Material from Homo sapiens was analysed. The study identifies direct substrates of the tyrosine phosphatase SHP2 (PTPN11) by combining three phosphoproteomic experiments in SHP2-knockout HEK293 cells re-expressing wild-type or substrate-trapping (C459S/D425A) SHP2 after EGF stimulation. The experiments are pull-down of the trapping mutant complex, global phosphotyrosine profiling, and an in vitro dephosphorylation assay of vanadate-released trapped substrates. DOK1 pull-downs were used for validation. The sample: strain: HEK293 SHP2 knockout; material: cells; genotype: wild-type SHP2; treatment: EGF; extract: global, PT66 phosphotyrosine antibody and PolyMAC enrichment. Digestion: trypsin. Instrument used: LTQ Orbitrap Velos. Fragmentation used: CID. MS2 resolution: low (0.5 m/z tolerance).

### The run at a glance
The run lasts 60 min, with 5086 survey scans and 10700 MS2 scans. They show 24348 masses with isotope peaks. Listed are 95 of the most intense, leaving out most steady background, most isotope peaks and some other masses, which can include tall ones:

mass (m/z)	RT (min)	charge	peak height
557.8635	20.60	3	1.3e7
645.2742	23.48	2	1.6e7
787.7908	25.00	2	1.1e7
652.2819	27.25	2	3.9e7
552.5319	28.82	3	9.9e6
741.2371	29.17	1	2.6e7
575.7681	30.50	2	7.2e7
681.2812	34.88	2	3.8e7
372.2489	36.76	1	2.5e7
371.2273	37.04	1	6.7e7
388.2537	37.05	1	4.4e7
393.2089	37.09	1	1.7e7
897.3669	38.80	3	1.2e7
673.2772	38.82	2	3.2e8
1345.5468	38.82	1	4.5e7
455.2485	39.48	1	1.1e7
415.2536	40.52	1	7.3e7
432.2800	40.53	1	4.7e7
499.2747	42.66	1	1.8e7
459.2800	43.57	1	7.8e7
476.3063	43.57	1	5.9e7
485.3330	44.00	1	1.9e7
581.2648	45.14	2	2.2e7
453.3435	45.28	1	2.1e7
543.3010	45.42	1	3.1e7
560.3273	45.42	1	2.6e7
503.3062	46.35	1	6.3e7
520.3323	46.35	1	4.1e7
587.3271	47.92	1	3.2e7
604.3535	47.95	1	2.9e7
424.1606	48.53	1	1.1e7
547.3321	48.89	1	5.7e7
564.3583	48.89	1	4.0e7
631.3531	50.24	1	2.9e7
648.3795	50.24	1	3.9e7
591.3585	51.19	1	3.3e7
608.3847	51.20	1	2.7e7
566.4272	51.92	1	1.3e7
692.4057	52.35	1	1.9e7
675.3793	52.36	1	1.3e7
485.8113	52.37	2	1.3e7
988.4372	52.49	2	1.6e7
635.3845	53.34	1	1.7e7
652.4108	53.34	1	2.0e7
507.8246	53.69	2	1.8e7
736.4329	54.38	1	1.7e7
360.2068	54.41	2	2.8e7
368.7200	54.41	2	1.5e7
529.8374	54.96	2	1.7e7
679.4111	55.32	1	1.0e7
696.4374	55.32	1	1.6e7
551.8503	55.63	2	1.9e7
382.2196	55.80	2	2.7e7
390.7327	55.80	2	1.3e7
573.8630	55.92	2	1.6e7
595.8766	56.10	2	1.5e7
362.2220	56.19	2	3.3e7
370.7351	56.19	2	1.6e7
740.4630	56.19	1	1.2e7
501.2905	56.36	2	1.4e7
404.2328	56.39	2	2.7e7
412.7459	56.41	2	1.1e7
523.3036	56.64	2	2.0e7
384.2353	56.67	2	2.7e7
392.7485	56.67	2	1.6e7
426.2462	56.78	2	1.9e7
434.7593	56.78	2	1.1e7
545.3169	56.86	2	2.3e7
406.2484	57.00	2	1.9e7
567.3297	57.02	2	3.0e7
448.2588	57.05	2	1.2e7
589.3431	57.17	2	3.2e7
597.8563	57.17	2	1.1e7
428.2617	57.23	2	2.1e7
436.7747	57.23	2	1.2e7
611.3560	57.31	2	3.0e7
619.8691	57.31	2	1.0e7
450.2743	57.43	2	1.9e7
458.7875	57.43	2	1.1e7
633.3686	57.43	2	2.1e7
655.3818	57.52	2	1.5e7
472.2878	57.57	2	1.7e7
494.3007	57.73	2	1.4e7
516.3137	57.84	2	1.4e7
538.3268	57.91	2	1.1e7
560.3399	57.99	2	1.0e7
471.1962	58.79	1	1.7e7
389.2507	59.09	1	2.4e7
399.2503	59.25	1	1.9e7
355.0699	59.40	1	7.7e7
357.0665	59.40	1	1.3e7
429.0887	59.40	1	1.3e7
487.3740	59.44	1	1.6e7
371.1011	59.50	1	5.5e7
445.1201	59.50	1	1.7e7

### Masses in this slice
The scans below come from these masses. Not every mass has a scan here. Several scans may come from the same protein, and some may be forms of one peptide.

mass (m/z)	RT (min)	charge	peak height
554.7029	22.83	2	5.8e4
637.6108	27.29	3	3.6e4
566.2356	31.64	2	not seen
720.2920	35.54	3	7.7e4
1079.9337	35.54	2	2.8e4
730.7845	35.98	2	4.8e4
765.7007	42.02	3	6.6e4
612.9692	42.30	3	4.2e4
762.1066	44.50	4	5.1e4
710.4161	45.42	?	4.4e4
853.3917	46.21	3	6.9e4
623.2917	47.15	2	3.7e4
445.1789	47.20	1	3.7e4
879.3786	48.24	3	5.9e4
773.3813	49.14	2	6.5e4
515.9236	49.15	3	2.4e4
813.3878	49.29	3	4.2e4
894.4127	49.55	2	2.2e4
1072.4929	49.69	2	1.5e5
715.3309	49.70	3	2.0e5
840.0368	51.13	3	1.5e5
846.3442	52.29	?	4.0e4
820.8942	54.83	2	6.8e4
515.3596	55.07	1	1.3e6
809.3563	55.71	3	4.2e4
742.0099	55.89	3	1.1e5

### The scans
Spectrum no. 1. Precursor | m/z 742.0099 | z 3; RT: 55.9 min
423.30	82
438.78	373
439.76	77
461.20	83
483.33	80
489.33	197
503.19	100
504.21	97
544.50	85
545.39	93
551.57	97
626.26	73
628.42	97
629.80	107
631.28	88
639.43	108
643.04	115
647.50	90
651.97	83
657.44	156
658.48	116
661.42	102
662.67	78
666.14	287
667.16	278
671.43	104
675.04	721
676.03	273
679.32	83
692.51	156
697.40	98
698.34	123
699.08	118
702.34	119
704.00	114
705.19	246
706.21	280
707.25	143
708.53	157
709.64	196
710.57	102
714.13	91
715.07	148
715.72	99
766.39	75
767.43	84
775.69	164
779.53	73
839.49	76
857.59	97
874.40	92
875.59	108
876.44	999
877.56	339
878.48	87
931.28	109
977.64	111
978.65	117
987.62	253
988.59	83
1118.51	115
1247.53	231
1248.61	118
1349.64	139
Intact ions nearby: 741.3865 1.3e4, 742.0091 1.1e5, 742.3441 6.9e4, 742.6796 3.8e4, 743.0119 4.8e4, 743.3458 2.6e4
What each peak is: 545.39 y5, 692.51 y6, 779.53 y7, 876.44 y8, 438.78 y8^2+, 977.64 y9, 489.33 y9^2+, 1349.64 y11, 775.69 y13^2+, 461.20 b4, 875.59 b8, 1118.51 b9, 1247.53 b10, 675.04 b11^2+, 766.39 y13-18^2+, 877.56 y8 M+1, 1248.61 b10 M+1
Suggested sequence: MTLDTLSIY[+79.9663]ETPSM[+15.9949]GLLDK, probability 0.90 / MTLDTLS[+79.9663]IYETPSM[+15.9949]GLLDK, probability 0.05
From: Eukaryotic translation initiation factor 3 subunit B (EIF3B, P55884)

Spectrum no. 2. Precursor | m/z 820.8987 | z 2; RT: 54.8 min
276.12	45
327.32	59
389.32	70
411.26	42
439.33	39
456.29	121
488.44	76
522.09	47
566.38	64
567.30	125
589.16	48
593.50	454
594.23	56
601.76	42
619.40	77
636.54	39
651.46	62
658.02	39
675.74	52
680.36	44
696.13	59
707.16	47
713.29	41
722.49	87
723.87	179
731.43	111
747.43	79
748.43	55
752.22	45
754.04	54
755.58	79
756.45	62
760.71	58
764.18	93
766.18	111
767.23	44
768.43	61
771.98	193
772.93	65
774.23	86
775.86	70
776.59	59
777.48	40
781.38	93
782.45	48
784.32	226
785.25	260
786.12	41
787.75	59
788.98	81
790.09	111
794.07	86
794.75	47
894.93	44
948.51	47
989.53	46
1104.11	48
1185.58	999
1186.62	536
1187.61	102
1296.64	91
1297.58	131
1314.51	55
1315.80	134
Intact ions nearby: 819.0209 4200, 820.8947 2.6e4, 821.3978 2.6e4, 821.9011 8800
What each peak is: 276.12 y2, 389.32 y3, 488.44 y4, 1185.58 y9, 593.50 y9^2+, 1314.51 y10, 658.02 y10^2+, 764.18 y12^2+, 327.32 b3, 456.29 b4, 1296.64 y10-18, 1297.58 y10-17, 439.33 b4-17, 1186.62 y9 M+1
Suggested sequence: LNVEPDY[+79.9663]LEVLEK, probability 0.95
From: SLIT and NTRK-like protein 5 (SLITRK5, O94991)

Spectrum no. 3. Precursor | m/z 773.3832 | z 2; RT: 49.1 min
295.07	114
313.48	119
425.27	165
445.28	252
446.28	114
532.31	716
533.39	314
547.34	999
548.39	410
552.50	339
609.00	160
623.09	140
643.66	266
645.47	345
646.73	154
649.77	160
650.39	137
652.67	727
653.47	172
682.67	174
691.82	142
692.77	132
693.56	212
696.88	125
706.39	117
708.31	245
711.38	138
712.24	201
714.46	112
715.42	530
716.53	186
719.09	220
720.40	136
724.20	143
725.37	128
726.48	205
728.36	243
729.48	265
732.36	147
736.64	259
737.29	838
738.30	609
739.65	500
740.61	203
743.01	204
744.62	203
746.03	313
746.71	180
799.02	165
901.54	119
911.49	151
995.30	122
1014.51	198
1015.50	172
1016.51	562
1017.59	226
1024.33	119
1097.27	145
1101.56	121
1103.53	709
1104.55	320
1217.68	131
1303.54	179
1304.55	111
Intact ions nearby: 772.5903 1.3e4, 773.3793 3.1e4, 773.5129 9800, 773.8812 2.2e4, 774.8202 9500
What each peak is: 445.28 y4, 532.31 y5, 645.47 y6, 1016.51 y8, 1103.53 y9, 552.50 y9^2+, 609.00 y10^2+, 1303.54 y11, 652.67 y11^2+, 1014.51 b8, 1101.56 b9, 425.27 b4-18, 533.39 y5 M+1, 1017.59 y8 M+1, 1104.55 y9 M+1, 1304.55 y11 M+1
Suggested sequence: LESLSY[+79.9663]QLSGLQK, probability 0.98
From: Lamin-B2 (LMNB2, Q03252)

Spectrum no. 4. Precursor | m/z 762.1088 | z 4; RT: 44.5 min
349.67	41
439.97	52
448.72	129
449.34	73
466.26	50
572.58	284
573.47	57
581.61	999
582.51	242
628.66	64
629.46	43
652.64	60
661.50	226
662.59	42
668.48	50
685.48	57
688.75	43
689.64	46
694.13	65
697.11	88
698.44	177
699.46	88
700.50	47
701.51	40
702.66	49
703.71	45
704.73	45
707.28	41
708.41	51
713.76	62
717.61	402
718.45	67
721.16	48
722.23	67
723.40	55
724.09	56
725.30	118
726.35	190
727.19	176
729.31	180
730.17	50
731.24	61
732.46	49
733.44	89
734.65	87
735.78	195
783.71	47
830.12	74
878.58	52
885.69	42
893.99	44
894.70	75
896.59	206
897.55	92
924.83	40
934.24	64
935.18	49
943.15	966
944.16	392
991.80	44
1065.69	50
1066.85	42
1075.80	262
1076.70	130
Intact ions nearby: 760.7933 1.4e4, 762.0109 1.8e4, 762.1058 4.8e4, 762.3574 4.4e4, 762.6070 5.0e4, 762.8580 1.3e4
What each peak is: 698.44 y6, 896.59 y8, 448.72 y8^2+, 581.61 y11^2+, 943.15 b17^2+, 661.50 b18^3+, 1075.80 b20^2+, 717.61 b20^3+, 893.99 b17-98^2+, 699.46 y6 M+1, 897.55 y8 M+1
Suggested sequence: SATRPS[+79.9663]PS[+79.9663]PERSSTGPEPPAPTPLLAER, probability 0.45 / S[+79.9663]ATRPSPS[+79.9663]PERSSTGPEPPAPTPLLAER, probability 0.10 / SATRPS[+79.9663]PSPERS[+79.9663]STGPEPPAPTPLLAER, probability 0.05 / SATRPSPS[+79.9663]PERS[+79.9663]STGPEPPAPTPLLAER, probability 0.05
From: Serine/arginine repetitive matrix protein 2 (SRRM2, Q9UQ35), if the peptide is right

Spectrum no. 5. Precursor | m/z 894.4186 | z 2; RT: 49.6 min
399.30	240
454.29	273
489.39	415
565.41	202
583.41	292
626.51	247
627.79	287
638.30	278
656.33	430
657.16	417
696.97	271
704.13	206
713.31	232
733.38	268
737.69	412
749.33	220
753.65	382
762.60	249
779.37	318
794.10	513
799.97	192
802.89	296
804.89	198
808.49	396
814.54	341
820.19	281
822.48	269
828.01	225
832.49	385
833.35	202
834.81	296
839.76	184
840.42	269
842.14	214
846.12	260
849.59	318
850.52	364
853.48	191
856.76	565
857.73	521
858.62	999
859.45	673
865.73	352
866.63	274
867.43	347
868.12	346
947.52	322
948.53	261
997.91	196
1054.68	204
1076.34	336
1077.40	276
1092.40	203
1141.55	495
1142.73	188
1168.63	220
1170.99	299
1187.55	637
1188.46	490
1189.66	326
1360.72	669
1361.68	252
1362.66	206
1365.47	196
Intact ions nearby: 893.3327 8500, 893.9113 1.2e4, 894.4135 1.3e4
What each peak is: 489.39 y3, 733.38 y5, 832.49 y6, 947.52 y7, 1076.34 y8, 1360.72 y11, 737.69 y12^2+, 794.10 y13^2+, 583.41 b6, 1054.68 b10, 565.41 b6-18, 822.48 b8-18, 399.30 a4, 833.35 y6 M+1, 1077.40 y8 M+1, 1361.68 y11 M+1
Suggested sequence: EALLGVQEDVDEY[+79.9663]VK isolated at M+1, probability 0.99
From: Reticulocalbin-2 (RCN2, Q14257)

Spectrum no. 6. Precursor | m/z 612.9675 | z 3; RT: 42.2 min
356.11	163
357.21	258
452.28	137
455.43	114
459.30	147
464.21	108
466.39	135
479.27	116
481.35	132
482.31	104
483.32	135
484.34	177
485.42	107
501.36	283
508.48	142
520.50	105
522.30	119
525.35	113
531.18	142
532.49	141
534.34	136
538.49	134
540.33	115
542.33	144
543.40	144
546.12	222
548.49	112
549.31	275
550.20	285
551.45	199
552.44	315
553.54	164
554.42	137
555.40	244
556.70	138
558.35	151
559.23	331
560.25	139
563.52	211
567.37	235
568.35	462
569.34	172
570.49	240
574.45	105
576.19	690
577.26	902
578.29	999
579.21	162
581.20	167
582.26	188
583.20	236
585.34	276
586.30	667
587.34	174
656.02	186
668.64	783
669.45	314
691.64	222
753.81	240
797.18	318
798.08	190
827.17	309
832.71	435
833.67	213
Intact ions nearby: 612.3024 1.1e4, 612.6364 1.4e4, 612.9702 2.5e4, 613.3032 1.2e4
What each peak is: none
Suggested sequence: unassigned

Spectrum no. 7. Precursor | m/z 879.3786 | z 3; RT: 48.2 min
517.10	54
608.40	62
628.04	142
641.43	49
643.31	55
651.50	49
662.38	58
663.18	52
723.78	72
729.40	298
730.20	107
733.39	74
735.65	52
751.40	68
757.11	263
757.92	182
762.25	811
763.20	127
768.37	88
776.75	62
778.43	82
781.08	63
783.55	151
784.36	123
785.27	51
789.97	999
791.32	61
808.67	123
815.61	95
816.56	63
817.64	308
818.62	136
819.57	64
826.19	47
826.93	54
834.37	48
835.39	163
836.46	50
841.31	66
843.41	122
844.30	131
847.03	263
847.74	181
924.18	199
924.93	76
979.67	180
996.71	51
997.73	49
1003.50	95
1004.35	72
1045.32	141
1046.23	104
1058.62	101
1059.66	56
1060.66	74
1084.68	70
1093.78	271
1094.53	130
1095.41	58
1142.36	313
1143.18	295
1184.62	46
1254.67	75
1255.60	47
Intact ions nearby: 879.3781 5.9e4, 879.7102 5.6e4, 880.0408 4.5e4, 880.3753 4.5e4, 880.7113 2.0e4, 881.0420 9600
What each peak is: 517.10 y4, 817.64 y13^2+, 924.18 y15^2+, 1045.32 y17^2+, 1093.78 y18^2+, 729.40 y18^3+, 1142.36 y19^2+, 847.03 b8, 768.37 y13-98^2+ or y12^2+, 789.97 b7 or b14^2+, 1003.50 b17^2+ or b9
Suggested sequence: ATT[+79.9663]PPNQGRPDS[+79.9663]PVY[+79.9663]ANLQELK, probability 0.70 / AT[+79.9663]TPPNQGRPDS[+79.9663]PVY[+79.9663]ANLQELK, probability 0.25
From: Rho GTPase-activating protein 12 (ARHGAP12, Q8IWW6)

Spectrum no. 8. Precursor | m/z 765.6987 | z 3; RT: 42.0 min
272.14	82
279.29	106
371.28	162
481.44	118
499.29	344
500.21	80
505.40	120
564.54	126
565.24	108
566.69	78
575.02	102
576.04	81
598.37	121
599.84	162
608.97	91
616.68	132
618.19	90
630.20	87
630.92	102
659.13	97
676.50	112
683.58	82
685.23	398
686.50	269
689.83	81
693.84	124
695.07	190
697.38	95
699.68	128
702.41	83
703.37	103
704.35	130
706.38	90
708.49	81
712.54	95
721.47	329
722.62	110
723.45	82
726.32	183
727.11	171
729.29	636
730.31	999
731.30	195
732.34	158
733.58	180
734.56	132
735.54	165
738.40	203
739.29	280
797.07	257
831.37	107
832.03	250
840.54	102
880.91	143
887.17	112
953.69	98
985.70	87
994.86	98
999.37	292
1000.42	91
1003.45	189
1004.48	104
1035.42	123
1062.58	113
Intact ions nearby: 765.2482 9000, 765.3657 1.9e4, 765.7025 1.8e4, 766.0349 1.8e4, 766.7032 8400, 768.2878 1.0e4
What each peak is: 272.14 y2, 371.28 y3, 499.29 y4, 598.37 y5, 685.23 y6, 887.17 y15^2+, 738.40 y7-18, 730.31 b7-18, 999.37 y8 or y17^2+, 731.30 b7-18 M+1
Suggested sequence: QPAPKPEPSFSEY[+79.9663]ASVQVPR isolated at M+1, probability 0.60 / QPAPKPEPSFS[+79.9663]EYASVQVPR isolated at M+1, probability 0.20 / QPAPKPEPS[+79.9663]FSEYASVQVPR isolated at M+1, probability 0.10
From: Tyrosine-protein phosphatase non-receptor type substrate 1 (SIRPA, P78324)

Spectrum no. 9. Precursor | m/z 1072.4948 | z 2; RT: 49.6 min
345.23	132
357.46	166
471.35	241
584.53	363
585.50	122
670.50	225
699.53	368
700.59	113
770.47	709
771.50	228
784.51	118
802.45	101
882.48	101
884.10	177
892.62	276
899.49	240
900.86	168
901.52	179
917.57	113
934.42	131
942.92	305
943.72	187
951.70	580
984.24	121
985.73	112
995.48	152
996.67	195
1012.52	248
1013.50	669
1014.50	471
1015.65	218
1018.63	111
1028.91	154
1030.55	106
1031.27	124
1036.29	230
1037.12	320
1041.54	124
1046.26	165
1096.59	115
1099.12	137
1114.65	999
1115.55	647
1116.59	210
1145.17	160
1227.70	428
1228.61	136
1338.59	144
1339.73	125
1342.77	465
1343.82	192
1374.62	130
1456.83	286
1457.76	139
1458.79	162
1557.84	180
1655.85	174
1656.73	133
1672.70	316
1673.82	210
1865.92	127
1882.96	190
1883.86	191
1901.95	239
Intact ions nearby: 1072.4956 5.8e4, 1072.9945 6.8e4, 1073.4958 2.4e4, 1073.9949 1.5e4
What each peak is: 357.46 y3, 471.35 y4, 584.53 y5, 699.53 y6, 770.47 y7, 1013.50 y8, 1114.65 y9, 1227.70 y10, 1342.77 y11, 1456.83 y12, 1557.84 y13, 1672.70 y14, 1901.95 y16, 951.70 y16^2+, 802.45 b7, 917.57 b8, 1030.55 b9, 1374.62 b11, 1673.82 b14, 995.48 y8-18, 1096.59 y9-18, 670.50 b6-18, 784.51 b7-18, 899.49 b8-18, 1012.52 b9-18, 1882.96 b16-18, 1655.85 y14-17 or b14-18, 585.50 y5 M+1, 700.59 y6 M+1, 771.50 y7 M+1, 1014.50 y8 M+1, 1115.55 y9 M+1, 1228.61 y10 M+1, 1343.82 y11 M+1, 1457.76 y12 M+1
Suggested sequence: EITQDTNDITY[+79.9663]ADLNLPK, probability 0.99
From: Tyrosine-protein phosphatase non-receptor type substrate 1 (SIRPA, P78324)

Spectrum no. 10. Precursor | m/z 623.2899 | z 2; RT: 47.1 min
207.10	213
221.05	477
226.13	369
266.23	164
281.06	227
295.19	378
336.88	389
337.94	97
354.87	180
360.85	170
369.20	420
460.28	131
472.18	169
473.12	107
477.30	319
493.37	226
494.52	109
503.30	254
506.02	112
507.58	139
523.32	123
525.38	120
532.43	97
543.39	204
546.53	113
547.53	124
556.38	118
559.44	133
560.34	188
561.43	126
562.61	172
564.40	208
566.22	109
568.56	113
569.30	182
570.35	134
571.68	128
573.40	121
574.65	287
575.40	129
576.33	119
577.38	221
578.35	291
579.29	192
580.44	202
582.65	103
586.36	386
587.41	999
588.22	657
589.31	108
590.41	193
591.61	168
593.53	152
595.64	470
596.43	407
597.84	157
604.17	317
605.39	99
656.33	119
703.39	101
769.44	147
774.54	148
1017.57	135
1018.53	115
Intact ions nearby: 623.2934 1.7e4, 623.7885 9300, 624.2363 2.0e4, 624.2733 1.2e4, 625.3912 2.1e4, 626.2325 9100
What each peak is: 477.30 y4, 590.41 y5, 703.39 y6, 774.54 y7, 1017.57 y8, 472.18 b3, 543.39 b4, 656.33 b5, 769.44 b6, 460.28 y4-17, 573.40 y5-17, 525.38 b4-18
Suggested sequence: DIY[+79.9663]ALISDQK, probability 0.98
From: Epiplakin (EPPK1, P58107)

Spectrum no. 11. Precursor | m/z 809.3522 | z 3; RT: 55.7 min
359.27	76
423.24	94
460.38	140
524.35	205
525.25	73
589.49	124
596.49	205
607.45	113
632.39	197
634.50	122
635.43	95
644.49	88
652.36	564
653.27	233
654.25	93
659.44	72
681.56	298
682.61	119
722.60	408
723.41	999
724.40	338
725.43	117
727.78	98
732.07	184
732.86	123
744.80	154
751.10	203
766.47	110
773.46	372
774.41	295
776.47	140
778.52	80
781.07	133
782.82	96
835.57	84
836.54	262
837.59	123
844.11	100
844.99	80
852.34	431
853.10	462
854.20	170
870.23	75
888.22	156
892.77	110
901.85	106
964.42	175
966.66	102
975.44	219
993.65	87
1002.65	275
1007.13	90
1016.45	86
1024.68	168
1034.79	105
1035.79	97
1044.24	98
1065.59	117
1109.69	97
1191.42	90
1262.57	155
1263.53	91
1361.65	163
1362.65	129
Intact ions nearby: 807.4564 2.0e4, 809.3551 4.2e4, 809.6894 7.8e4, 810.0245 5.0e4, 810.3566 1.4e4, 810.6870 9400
What each peak is: 423.24 y3, 524.35 y4, 652.36 y5, 723.41 y6, 836.54 y7, 1065.59 y9, 853.10 y14^2+, 1024.68 y17^2+, 607.45 b6, 1191.42 b10, 596.49 b10^2+, 1262.57 b11, 1361.65 b12, 681.56 b12^2+, 732.07 b13^2+, 852.34 b15^2+, 888.22 b16^2+, 1002.65 b18^2+, 460.38 b5-18, 993.65 b18-18^2+, 1044.24 b19-18^2+ or y18-18^2+, 525.25 y4 M+1, 653.27 y5 M+1, 724.40 y6 M+1, 837.59 y7 M+1, 1263.53 b11 M+1, 1362.65 b12 M+1
Suggested sequence: ASYGVEDPEY[+79.9663]AVTQLAQTTM[+15.9949]R, probability 0.85 / AS[+79.9663]YGVEDPEYAVTQLAQTTM[+15.9949]R, probability 0.10
From: Stomatin-like protein 2, mitochondrial (STOML2, Q9UJZ1)

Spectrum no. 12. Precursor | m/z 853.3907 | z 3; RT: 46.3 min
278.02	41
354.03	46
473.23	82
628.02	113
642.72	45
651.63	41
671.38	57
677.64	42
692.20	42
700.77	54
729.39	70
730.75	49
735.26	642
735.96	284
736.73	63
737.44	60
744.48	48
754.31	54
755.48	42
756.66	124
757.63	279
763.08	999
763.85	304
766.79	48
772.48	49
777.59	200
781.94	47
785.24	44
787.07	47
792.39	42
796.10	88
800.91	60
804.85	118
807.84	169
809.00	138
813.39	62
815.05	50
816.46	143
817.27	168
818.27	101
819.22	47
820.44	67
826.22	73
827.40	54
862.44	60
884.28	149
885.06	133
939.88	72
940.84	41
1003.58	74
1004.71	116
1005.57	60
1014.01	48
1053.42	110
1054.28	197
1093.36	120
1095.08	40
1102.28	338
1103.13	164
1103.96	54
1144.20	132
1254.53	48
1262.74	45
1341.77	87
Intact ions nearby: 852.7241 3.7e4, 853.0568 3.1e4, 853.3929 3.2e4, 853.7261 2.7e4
What each peak is: 744.48 y6, 1254.53 y10, 628.02 y10^2+, 1341.77 y11, 671.38 y11^2+, 777.59 y13^2+, 884.28 y15^2+, 1053.42 y18^2+, 1102.28 y19^2+, 735.26 y19^3+, 354.03 b3, 1003.58 b9, 763.08 y20-98^3+
Suggested sequence: ATT[+79.9663]PPNQGRPDSPVY[+79.9663]ANLQELK isolated at M+2, probability 0.60 / AT[+79.9663]TPPNQGRPDSPVY[+79.9663]ANLQELK isolated at M+2, probability 0.20
From: Rho GTPase-activating protein 12 (ARHGAP12, Q8IWW6), if the peptide is right

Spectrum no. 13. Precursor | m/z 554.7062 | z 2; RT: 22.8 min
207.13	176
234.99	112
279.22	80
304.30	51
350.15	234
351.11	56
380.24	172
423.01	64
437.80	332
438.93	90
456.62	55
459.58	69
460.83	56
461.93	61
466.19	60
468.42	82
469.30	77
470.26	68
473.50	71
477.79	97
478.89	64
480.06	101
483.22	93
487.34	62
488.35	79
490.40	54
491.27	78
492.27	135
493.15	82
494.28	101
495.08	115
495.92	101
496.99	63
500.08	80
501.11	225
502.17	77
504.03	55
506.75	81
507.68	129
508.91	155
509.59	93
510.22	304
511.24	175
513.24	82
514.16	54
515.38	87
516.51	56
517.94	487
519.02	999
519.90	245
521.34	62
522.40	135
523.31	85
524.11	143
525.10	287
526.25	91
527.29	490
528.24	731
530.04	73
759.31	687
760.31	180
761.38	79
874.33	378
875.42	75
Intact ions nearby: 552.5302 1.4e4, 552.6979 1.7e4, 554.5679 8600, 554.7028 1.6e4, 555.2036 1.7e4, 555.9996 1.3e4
What each peak is: 304.30 y2, 759.31 y5, 380.24 y5^2+, 874.33 y6, 437.80 y6^2+, 519.02 y7^2+, 234.99 b2, 350.15 b3, 207.13 a2, 351.11 b3 M+1, 760.31 y5 M+1, 875.42 y6 M+1
Suggested sequence: AYDPDY[+79.9663]ER, probability 0.85
From: Tight junction protein 2 (TJP2, Q9UDY2)

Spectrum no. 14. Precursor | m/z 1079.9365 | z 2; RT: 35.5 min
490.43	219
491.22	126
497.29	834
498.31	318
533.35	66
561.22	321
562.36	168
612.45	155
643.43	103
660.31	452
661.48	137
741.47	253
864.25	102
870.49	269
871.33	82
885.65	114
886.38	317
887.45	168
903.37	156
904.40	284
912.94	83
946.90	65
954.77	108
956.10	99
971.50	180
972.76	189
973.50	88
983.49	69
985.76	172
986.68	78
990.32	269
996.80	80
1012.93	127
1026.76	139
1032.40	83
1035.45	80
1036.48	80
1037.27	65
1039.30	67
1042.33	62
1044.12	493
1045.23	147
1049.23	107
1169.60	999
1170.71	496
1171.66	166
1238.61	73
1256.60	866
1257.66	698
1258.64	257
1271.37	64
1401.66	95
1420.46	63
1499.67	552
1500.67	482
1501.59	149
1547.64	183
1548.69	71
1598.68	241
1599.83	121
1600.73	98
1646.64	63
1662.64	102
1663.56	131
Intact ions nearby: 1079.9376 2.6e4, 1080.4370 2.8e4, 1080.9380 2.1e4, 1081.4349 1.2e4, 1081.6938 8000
What each peak is: 497.29 y5, 612.45 y6, 741.47 y7, 870.49 y8, 971.50 y9, 1169.60 y11, 1256.60 y12, 1499.67 y13, 1598.68 y14, 985.76 y18^2+, 561.22 b5, 660.31 b6, 903.37 b7, 990.32 b8, 1547.64 b13, 1662.64 b14, 1238.61 y12-18, 643.43 b6-17, 886.38 b7-17, 1271.37 b11-18, 533.35 a5, 498.31 y5 M+1, 661.48 b6 M+1, 871.33 y8 M+1, 887.45 b7-17 M+1, 1170.71 y11 M+1, 1257.66 y12 M+1, 1500.67 y13 M+1, 1548.69 b13 M+1, 1599.83 y14 M+1
Suggested sequence: [+42.0106]-M[+15.9949]ENGAVY[+79.9663]SPTTEEDPGPAR, probability 0.99
From: CKLF-like MARVEL transmembrane domain-containing protein 6 (CMTM6, Q9NX76)

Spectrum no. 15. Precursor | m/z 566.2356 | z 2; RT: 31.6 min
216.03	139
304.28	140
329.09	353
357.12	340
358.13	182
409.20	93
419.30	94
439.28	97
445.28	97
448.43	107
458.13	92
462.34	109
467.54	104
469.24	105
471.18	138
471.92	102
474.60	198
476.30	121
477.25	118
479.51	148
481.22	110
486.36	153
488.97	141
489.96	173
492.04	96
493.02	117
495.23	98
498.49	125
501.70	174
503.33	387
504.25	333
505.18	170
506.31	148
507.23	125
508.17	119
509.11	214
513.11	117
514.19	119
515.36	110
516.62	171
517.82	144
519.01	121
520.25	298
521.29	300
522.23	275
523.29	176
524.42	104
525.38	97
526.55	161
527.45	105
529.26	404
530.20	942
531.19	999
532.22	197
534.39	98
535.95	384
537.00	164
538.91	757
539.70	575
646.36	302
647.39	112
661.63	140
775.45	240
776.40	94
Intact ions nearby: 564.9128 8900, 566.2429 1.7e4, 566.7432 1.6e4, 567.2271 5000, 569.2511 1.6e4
What each peak is: 304.28 y2, 531.19 y5, 646.36 y6, 775.45 y7, 357.12 b2, 486.36 b3, 216.03 a1, 329.09 a2, 458.13 a3, 532.22 y5 M+1, 647.39 y6 M+1, 776.40 y7 M+1
Suggested sequence: Y[+79.9663]LEDGGLER, probability 0.90
From: Epoxide hydrolase 1 (EPHX1, P07099)

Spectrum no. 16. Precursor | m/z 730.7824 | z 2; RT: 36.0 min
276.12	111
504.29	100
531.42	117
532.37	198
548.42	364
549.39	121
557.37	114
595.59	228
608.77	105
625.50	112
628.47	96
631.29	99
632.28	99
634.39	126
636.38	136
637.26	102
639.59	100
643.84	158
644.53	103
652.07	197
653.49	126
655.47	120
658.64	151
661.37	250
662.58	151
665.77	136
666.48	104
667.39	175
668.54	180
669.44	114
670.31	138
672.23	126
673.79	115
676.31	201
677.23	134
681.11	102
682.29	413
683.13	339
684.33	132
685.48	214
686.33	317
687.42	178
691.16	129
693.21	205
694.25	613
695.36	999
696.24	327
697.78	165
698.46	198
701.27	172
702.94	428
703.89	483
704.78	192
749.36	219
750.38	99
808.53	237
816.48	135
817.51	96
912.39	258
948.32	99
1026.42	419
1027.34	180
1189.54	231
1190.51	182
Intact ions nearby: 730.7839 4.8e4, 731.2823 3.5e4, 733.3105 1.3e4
What each peak is: 276.12 y2, 749.36 y5, 912.39 y6, 1026.42 y7, 1189.54 y8, 595.59 y8^2+, 652.07 y9^2+, 531.42 b5-18, 532.37 b5-17, 695.36 b6-17, 696.24 b6-17 M+1, 750.38 y5 M+1, 1027.34 y7 M+1, 1190.51 y8 M+1
Suggested sequence: TGLYNYY[+79.9663]DDEK, probability 0.85 / TGLYNY[+79.9663]YDDEK, probability 0.10
From: Serpin H1 (SERPINH1, P50454)

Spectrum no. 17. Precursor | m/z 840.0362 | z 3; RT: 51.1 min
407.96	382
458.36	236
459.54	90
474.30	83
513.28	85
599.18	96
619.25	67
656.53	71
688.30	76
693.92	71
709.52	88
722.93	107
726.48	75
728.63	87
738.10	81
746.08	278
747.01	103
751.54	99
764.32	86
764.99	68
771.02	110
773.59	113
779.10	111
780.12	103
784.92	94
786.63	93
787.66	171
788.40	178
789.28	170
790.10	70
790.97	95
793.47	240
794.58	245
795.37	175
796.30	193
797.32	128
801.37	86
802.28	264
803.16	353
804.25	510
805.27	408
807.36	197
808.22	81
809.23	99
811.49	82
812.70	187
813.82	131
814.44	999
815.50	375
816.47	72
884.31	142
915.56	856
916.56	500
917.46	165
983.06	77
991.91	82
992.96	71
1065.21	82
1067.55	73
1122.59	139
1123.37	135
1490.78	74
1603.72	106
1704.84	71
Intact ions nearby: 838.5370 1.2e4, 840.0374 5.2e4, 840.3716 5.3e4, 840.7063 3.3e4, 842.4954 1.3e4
What each peak is: 474.30 y4, 814.44 y6, 407.96 y6^2+, 915.56 y7, 458.36 y7^2+, 884.31 y15^2+, 991.91 y18^2+, 1065.21 y19^2+, 1122.59 y20^2+, 688.30 b13^2+, 1490.78 b14, 746.08 b14^2+, 1603.72 b15, 802.28 b15^2+, 1704.84 b16, 793.47 b15-18^2+, 815.50 y6 M+1, 916.56 y7 M+1
Suggested sequence: LC[+58.0055]DFGSASHVADNDITPY[+79.9663]LVSR, probability 0.85 / LC[+58.0055]DFGSASHVADNDITPYLVS[+79.9663]R, probability 0.05
From: Serine/threonine-protein kinase PRP4 homolog (PRP4K, Q13523)

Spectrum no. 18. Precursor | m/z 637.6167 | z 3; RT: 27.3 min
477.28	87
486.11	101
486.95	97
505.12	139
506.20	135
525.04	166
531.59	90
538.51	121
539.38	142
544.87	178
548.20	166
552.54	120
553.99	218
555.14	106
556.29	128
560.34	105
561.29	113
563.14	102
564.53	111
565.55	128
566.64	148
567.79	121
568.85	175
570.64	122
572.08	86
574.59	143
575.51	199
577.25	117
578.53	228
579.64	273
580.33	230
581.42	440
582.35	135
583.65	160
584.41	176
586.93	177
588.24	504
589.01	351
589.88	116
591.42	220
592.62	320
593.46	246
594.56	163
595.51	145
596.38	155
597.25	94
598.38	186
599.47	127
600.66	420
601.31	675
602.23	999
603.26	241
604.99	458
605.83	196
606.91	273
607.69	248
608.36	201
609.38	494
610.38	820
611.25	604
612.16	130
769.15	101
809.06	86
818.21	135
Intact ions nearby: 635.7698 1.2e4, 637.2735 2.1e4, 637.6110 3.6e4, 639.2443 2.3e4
What each peak is: none
Suggested sequence: unidentified

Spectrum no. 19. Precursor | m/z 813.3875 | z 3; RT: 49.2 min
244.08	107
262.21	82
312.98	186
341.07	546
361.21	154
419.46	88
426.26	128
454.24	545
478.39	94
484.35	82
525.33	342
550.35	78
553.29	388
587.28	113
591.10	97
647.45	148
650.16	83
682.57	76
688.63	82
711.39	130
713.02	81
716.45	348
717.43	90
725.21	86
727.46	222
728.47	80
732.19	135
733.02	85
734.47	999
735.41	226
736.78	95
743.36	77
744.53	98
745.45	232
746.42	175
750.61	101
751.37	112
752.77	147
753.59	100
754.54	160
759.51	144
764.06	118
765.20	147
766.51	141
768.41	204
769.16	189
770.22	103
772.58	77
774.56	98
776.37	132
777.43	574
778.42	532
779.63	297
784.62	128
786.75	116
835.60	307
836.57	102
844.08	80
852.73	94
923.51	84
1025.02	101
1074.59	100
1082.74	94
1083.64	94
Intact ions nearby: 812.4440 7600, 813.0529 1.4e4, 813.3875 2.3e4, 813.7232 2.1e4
Compared with scan 17, this peptide measures about 79.95 Da lighter. Shared peaks include scan 17's b13^2+. Shifted by that mass, divided by the ion's charge: scan 17's y6 to 734.47, y7 to 835.60, y19^2+ to 1025.02, y20^2+ to 1082.74.
What each peak is: 262.21 y2, 361.21 y3, 734.47 y6, 835.60 y7, 682.57 y12^2+, 732.19 y13^2+, 1025.02 y19^2+, 1082.74 y20^2+, 688.63 b13^2+, 735.41 y6 M+1, 836.57 y7 M+1
Suggested sequence: LC[+58.0055]DFGSASHVADNDITPYLVSR, probability 0.90
From: Serine/threonine-protein kinase PRP4 homolog (PRP4K, Q13523)

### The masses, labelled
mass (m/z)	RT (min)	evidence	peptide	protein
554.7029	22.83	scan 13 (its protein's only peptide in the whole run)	AYDPDY[+79.9663]ER	TJP2 (rests on one peptide)
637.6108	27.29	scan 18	unknown	-
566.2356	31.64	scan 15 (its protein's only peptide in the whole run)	Y[+79.9663]LEDGGLER	EPHX1 (rests on one peptide)
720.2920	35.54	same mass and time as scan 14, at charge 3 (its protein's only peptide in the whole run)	[+42.0106]-M[+15.9949]ENGAVY[+79.9663]SPTTEEDPGPAR	CMTM6 (rests on one peptide)
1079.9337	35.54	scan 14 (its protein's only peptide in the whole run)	[+42.0106]-M[+15.9949]ENGAVY[+79.9663]SPTTEEDPGPAR	CMTM6 (rests on one peptide)
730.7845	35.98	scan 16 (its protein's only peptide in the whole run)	TGLYNYY[+79.9663]DDEK (site uncertain)	SERPINH1 (rests on one peptide)
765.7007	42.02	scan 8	QPAPKPEPSFSEY[+79.9663]ASVQVPR isolated at M+1 (site uncertain)	SIRPA
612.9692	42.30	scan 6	unknown	-
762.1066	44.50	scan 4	SATRPS[+79.9663]PS[+79.9663]PERSSTGPEPPAPTPLLAER (only a guess)	SRRM2, if the peptide is right
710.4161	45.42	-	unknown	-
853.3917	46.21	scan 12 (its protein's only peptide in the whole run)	ATT[+79.9663]PPNQGRPDSPVY[+79.9663]ANLQELK isolated at M+2 (uncertain)	ARHGAP12, if the peptide is right (rests on one peptide)
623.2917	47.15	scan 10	DIY[+79.9663]ALISDQK	EPPK1
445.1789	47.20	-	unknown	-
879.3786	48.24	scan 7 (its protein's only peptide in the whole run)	ATT[+79.9663]PPNQGRPDS[+79.9663]PVY[+79.9663]ANLQELK (site uncertain)	ARHGAP12 (rests on one peptide)
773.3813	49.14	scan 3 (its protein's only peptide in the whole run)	LESLSY[+79.9663]QLSGLQK	LMNB2 (rests on one peptide)
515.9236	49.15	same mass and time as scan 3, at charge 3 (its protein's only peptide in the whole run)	LESLSY[+79.9663]QLSGLQK	LMNB2 (rests on one peptide)
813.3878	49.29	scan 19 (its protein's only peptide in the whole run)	LC[+58.0055]DFGSASHVADNDITPYLVSR	PRP4K (rests on one peptide)
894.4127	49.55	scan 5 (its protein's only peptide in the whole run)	EALLGVQEDVDEY[+79.9663]VK isolated at M+1	RCN2 (rests on one peptide)
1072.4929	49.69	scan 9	EITQDTNDITY[+79.9663]ADLNLPK	SIRPA
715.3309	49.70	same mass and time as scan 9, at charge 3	EITQDTNDITY[+79.9663]ADLNLPK	SIRPA
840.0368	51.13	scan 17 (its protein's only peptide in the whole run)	LC[+58.0055]DFGSASHVADNDITPY[+79.9663]LVSR (site uncertain)	PRP4K (rests on one peptide)
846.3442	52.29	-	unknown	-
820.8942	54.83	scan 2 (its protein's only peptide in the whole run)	LNVEPDY[+79.9663]LEVLEK	SLITRK5 (rests on one peptide)
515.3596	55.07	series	likely a PEG-type polymer or detergent, one of a series 44.026 Da apart in neutral mass	-
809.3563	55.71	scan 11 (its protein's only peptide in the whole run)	ASYGVEDPEY[+79.9663]AVTQLAQTTM[+15.9949]R (site uncertain)	STOML2 (rests on one peptide)
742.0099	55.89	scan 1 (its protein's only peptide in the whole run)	MTLDTLSIY[+79.9663]ETPSM[+15.9949]GLLDK (site uncertain)	EIF3B (rests on one peptide)

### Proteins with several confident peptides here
- Scans 8 and 9: 2 peptides of Tyrosine-protein phosphatase non-receptor type substrate 1 (SIRPA, P78324). These scans cover residues 419-436 and 484-503 of its 504 residues.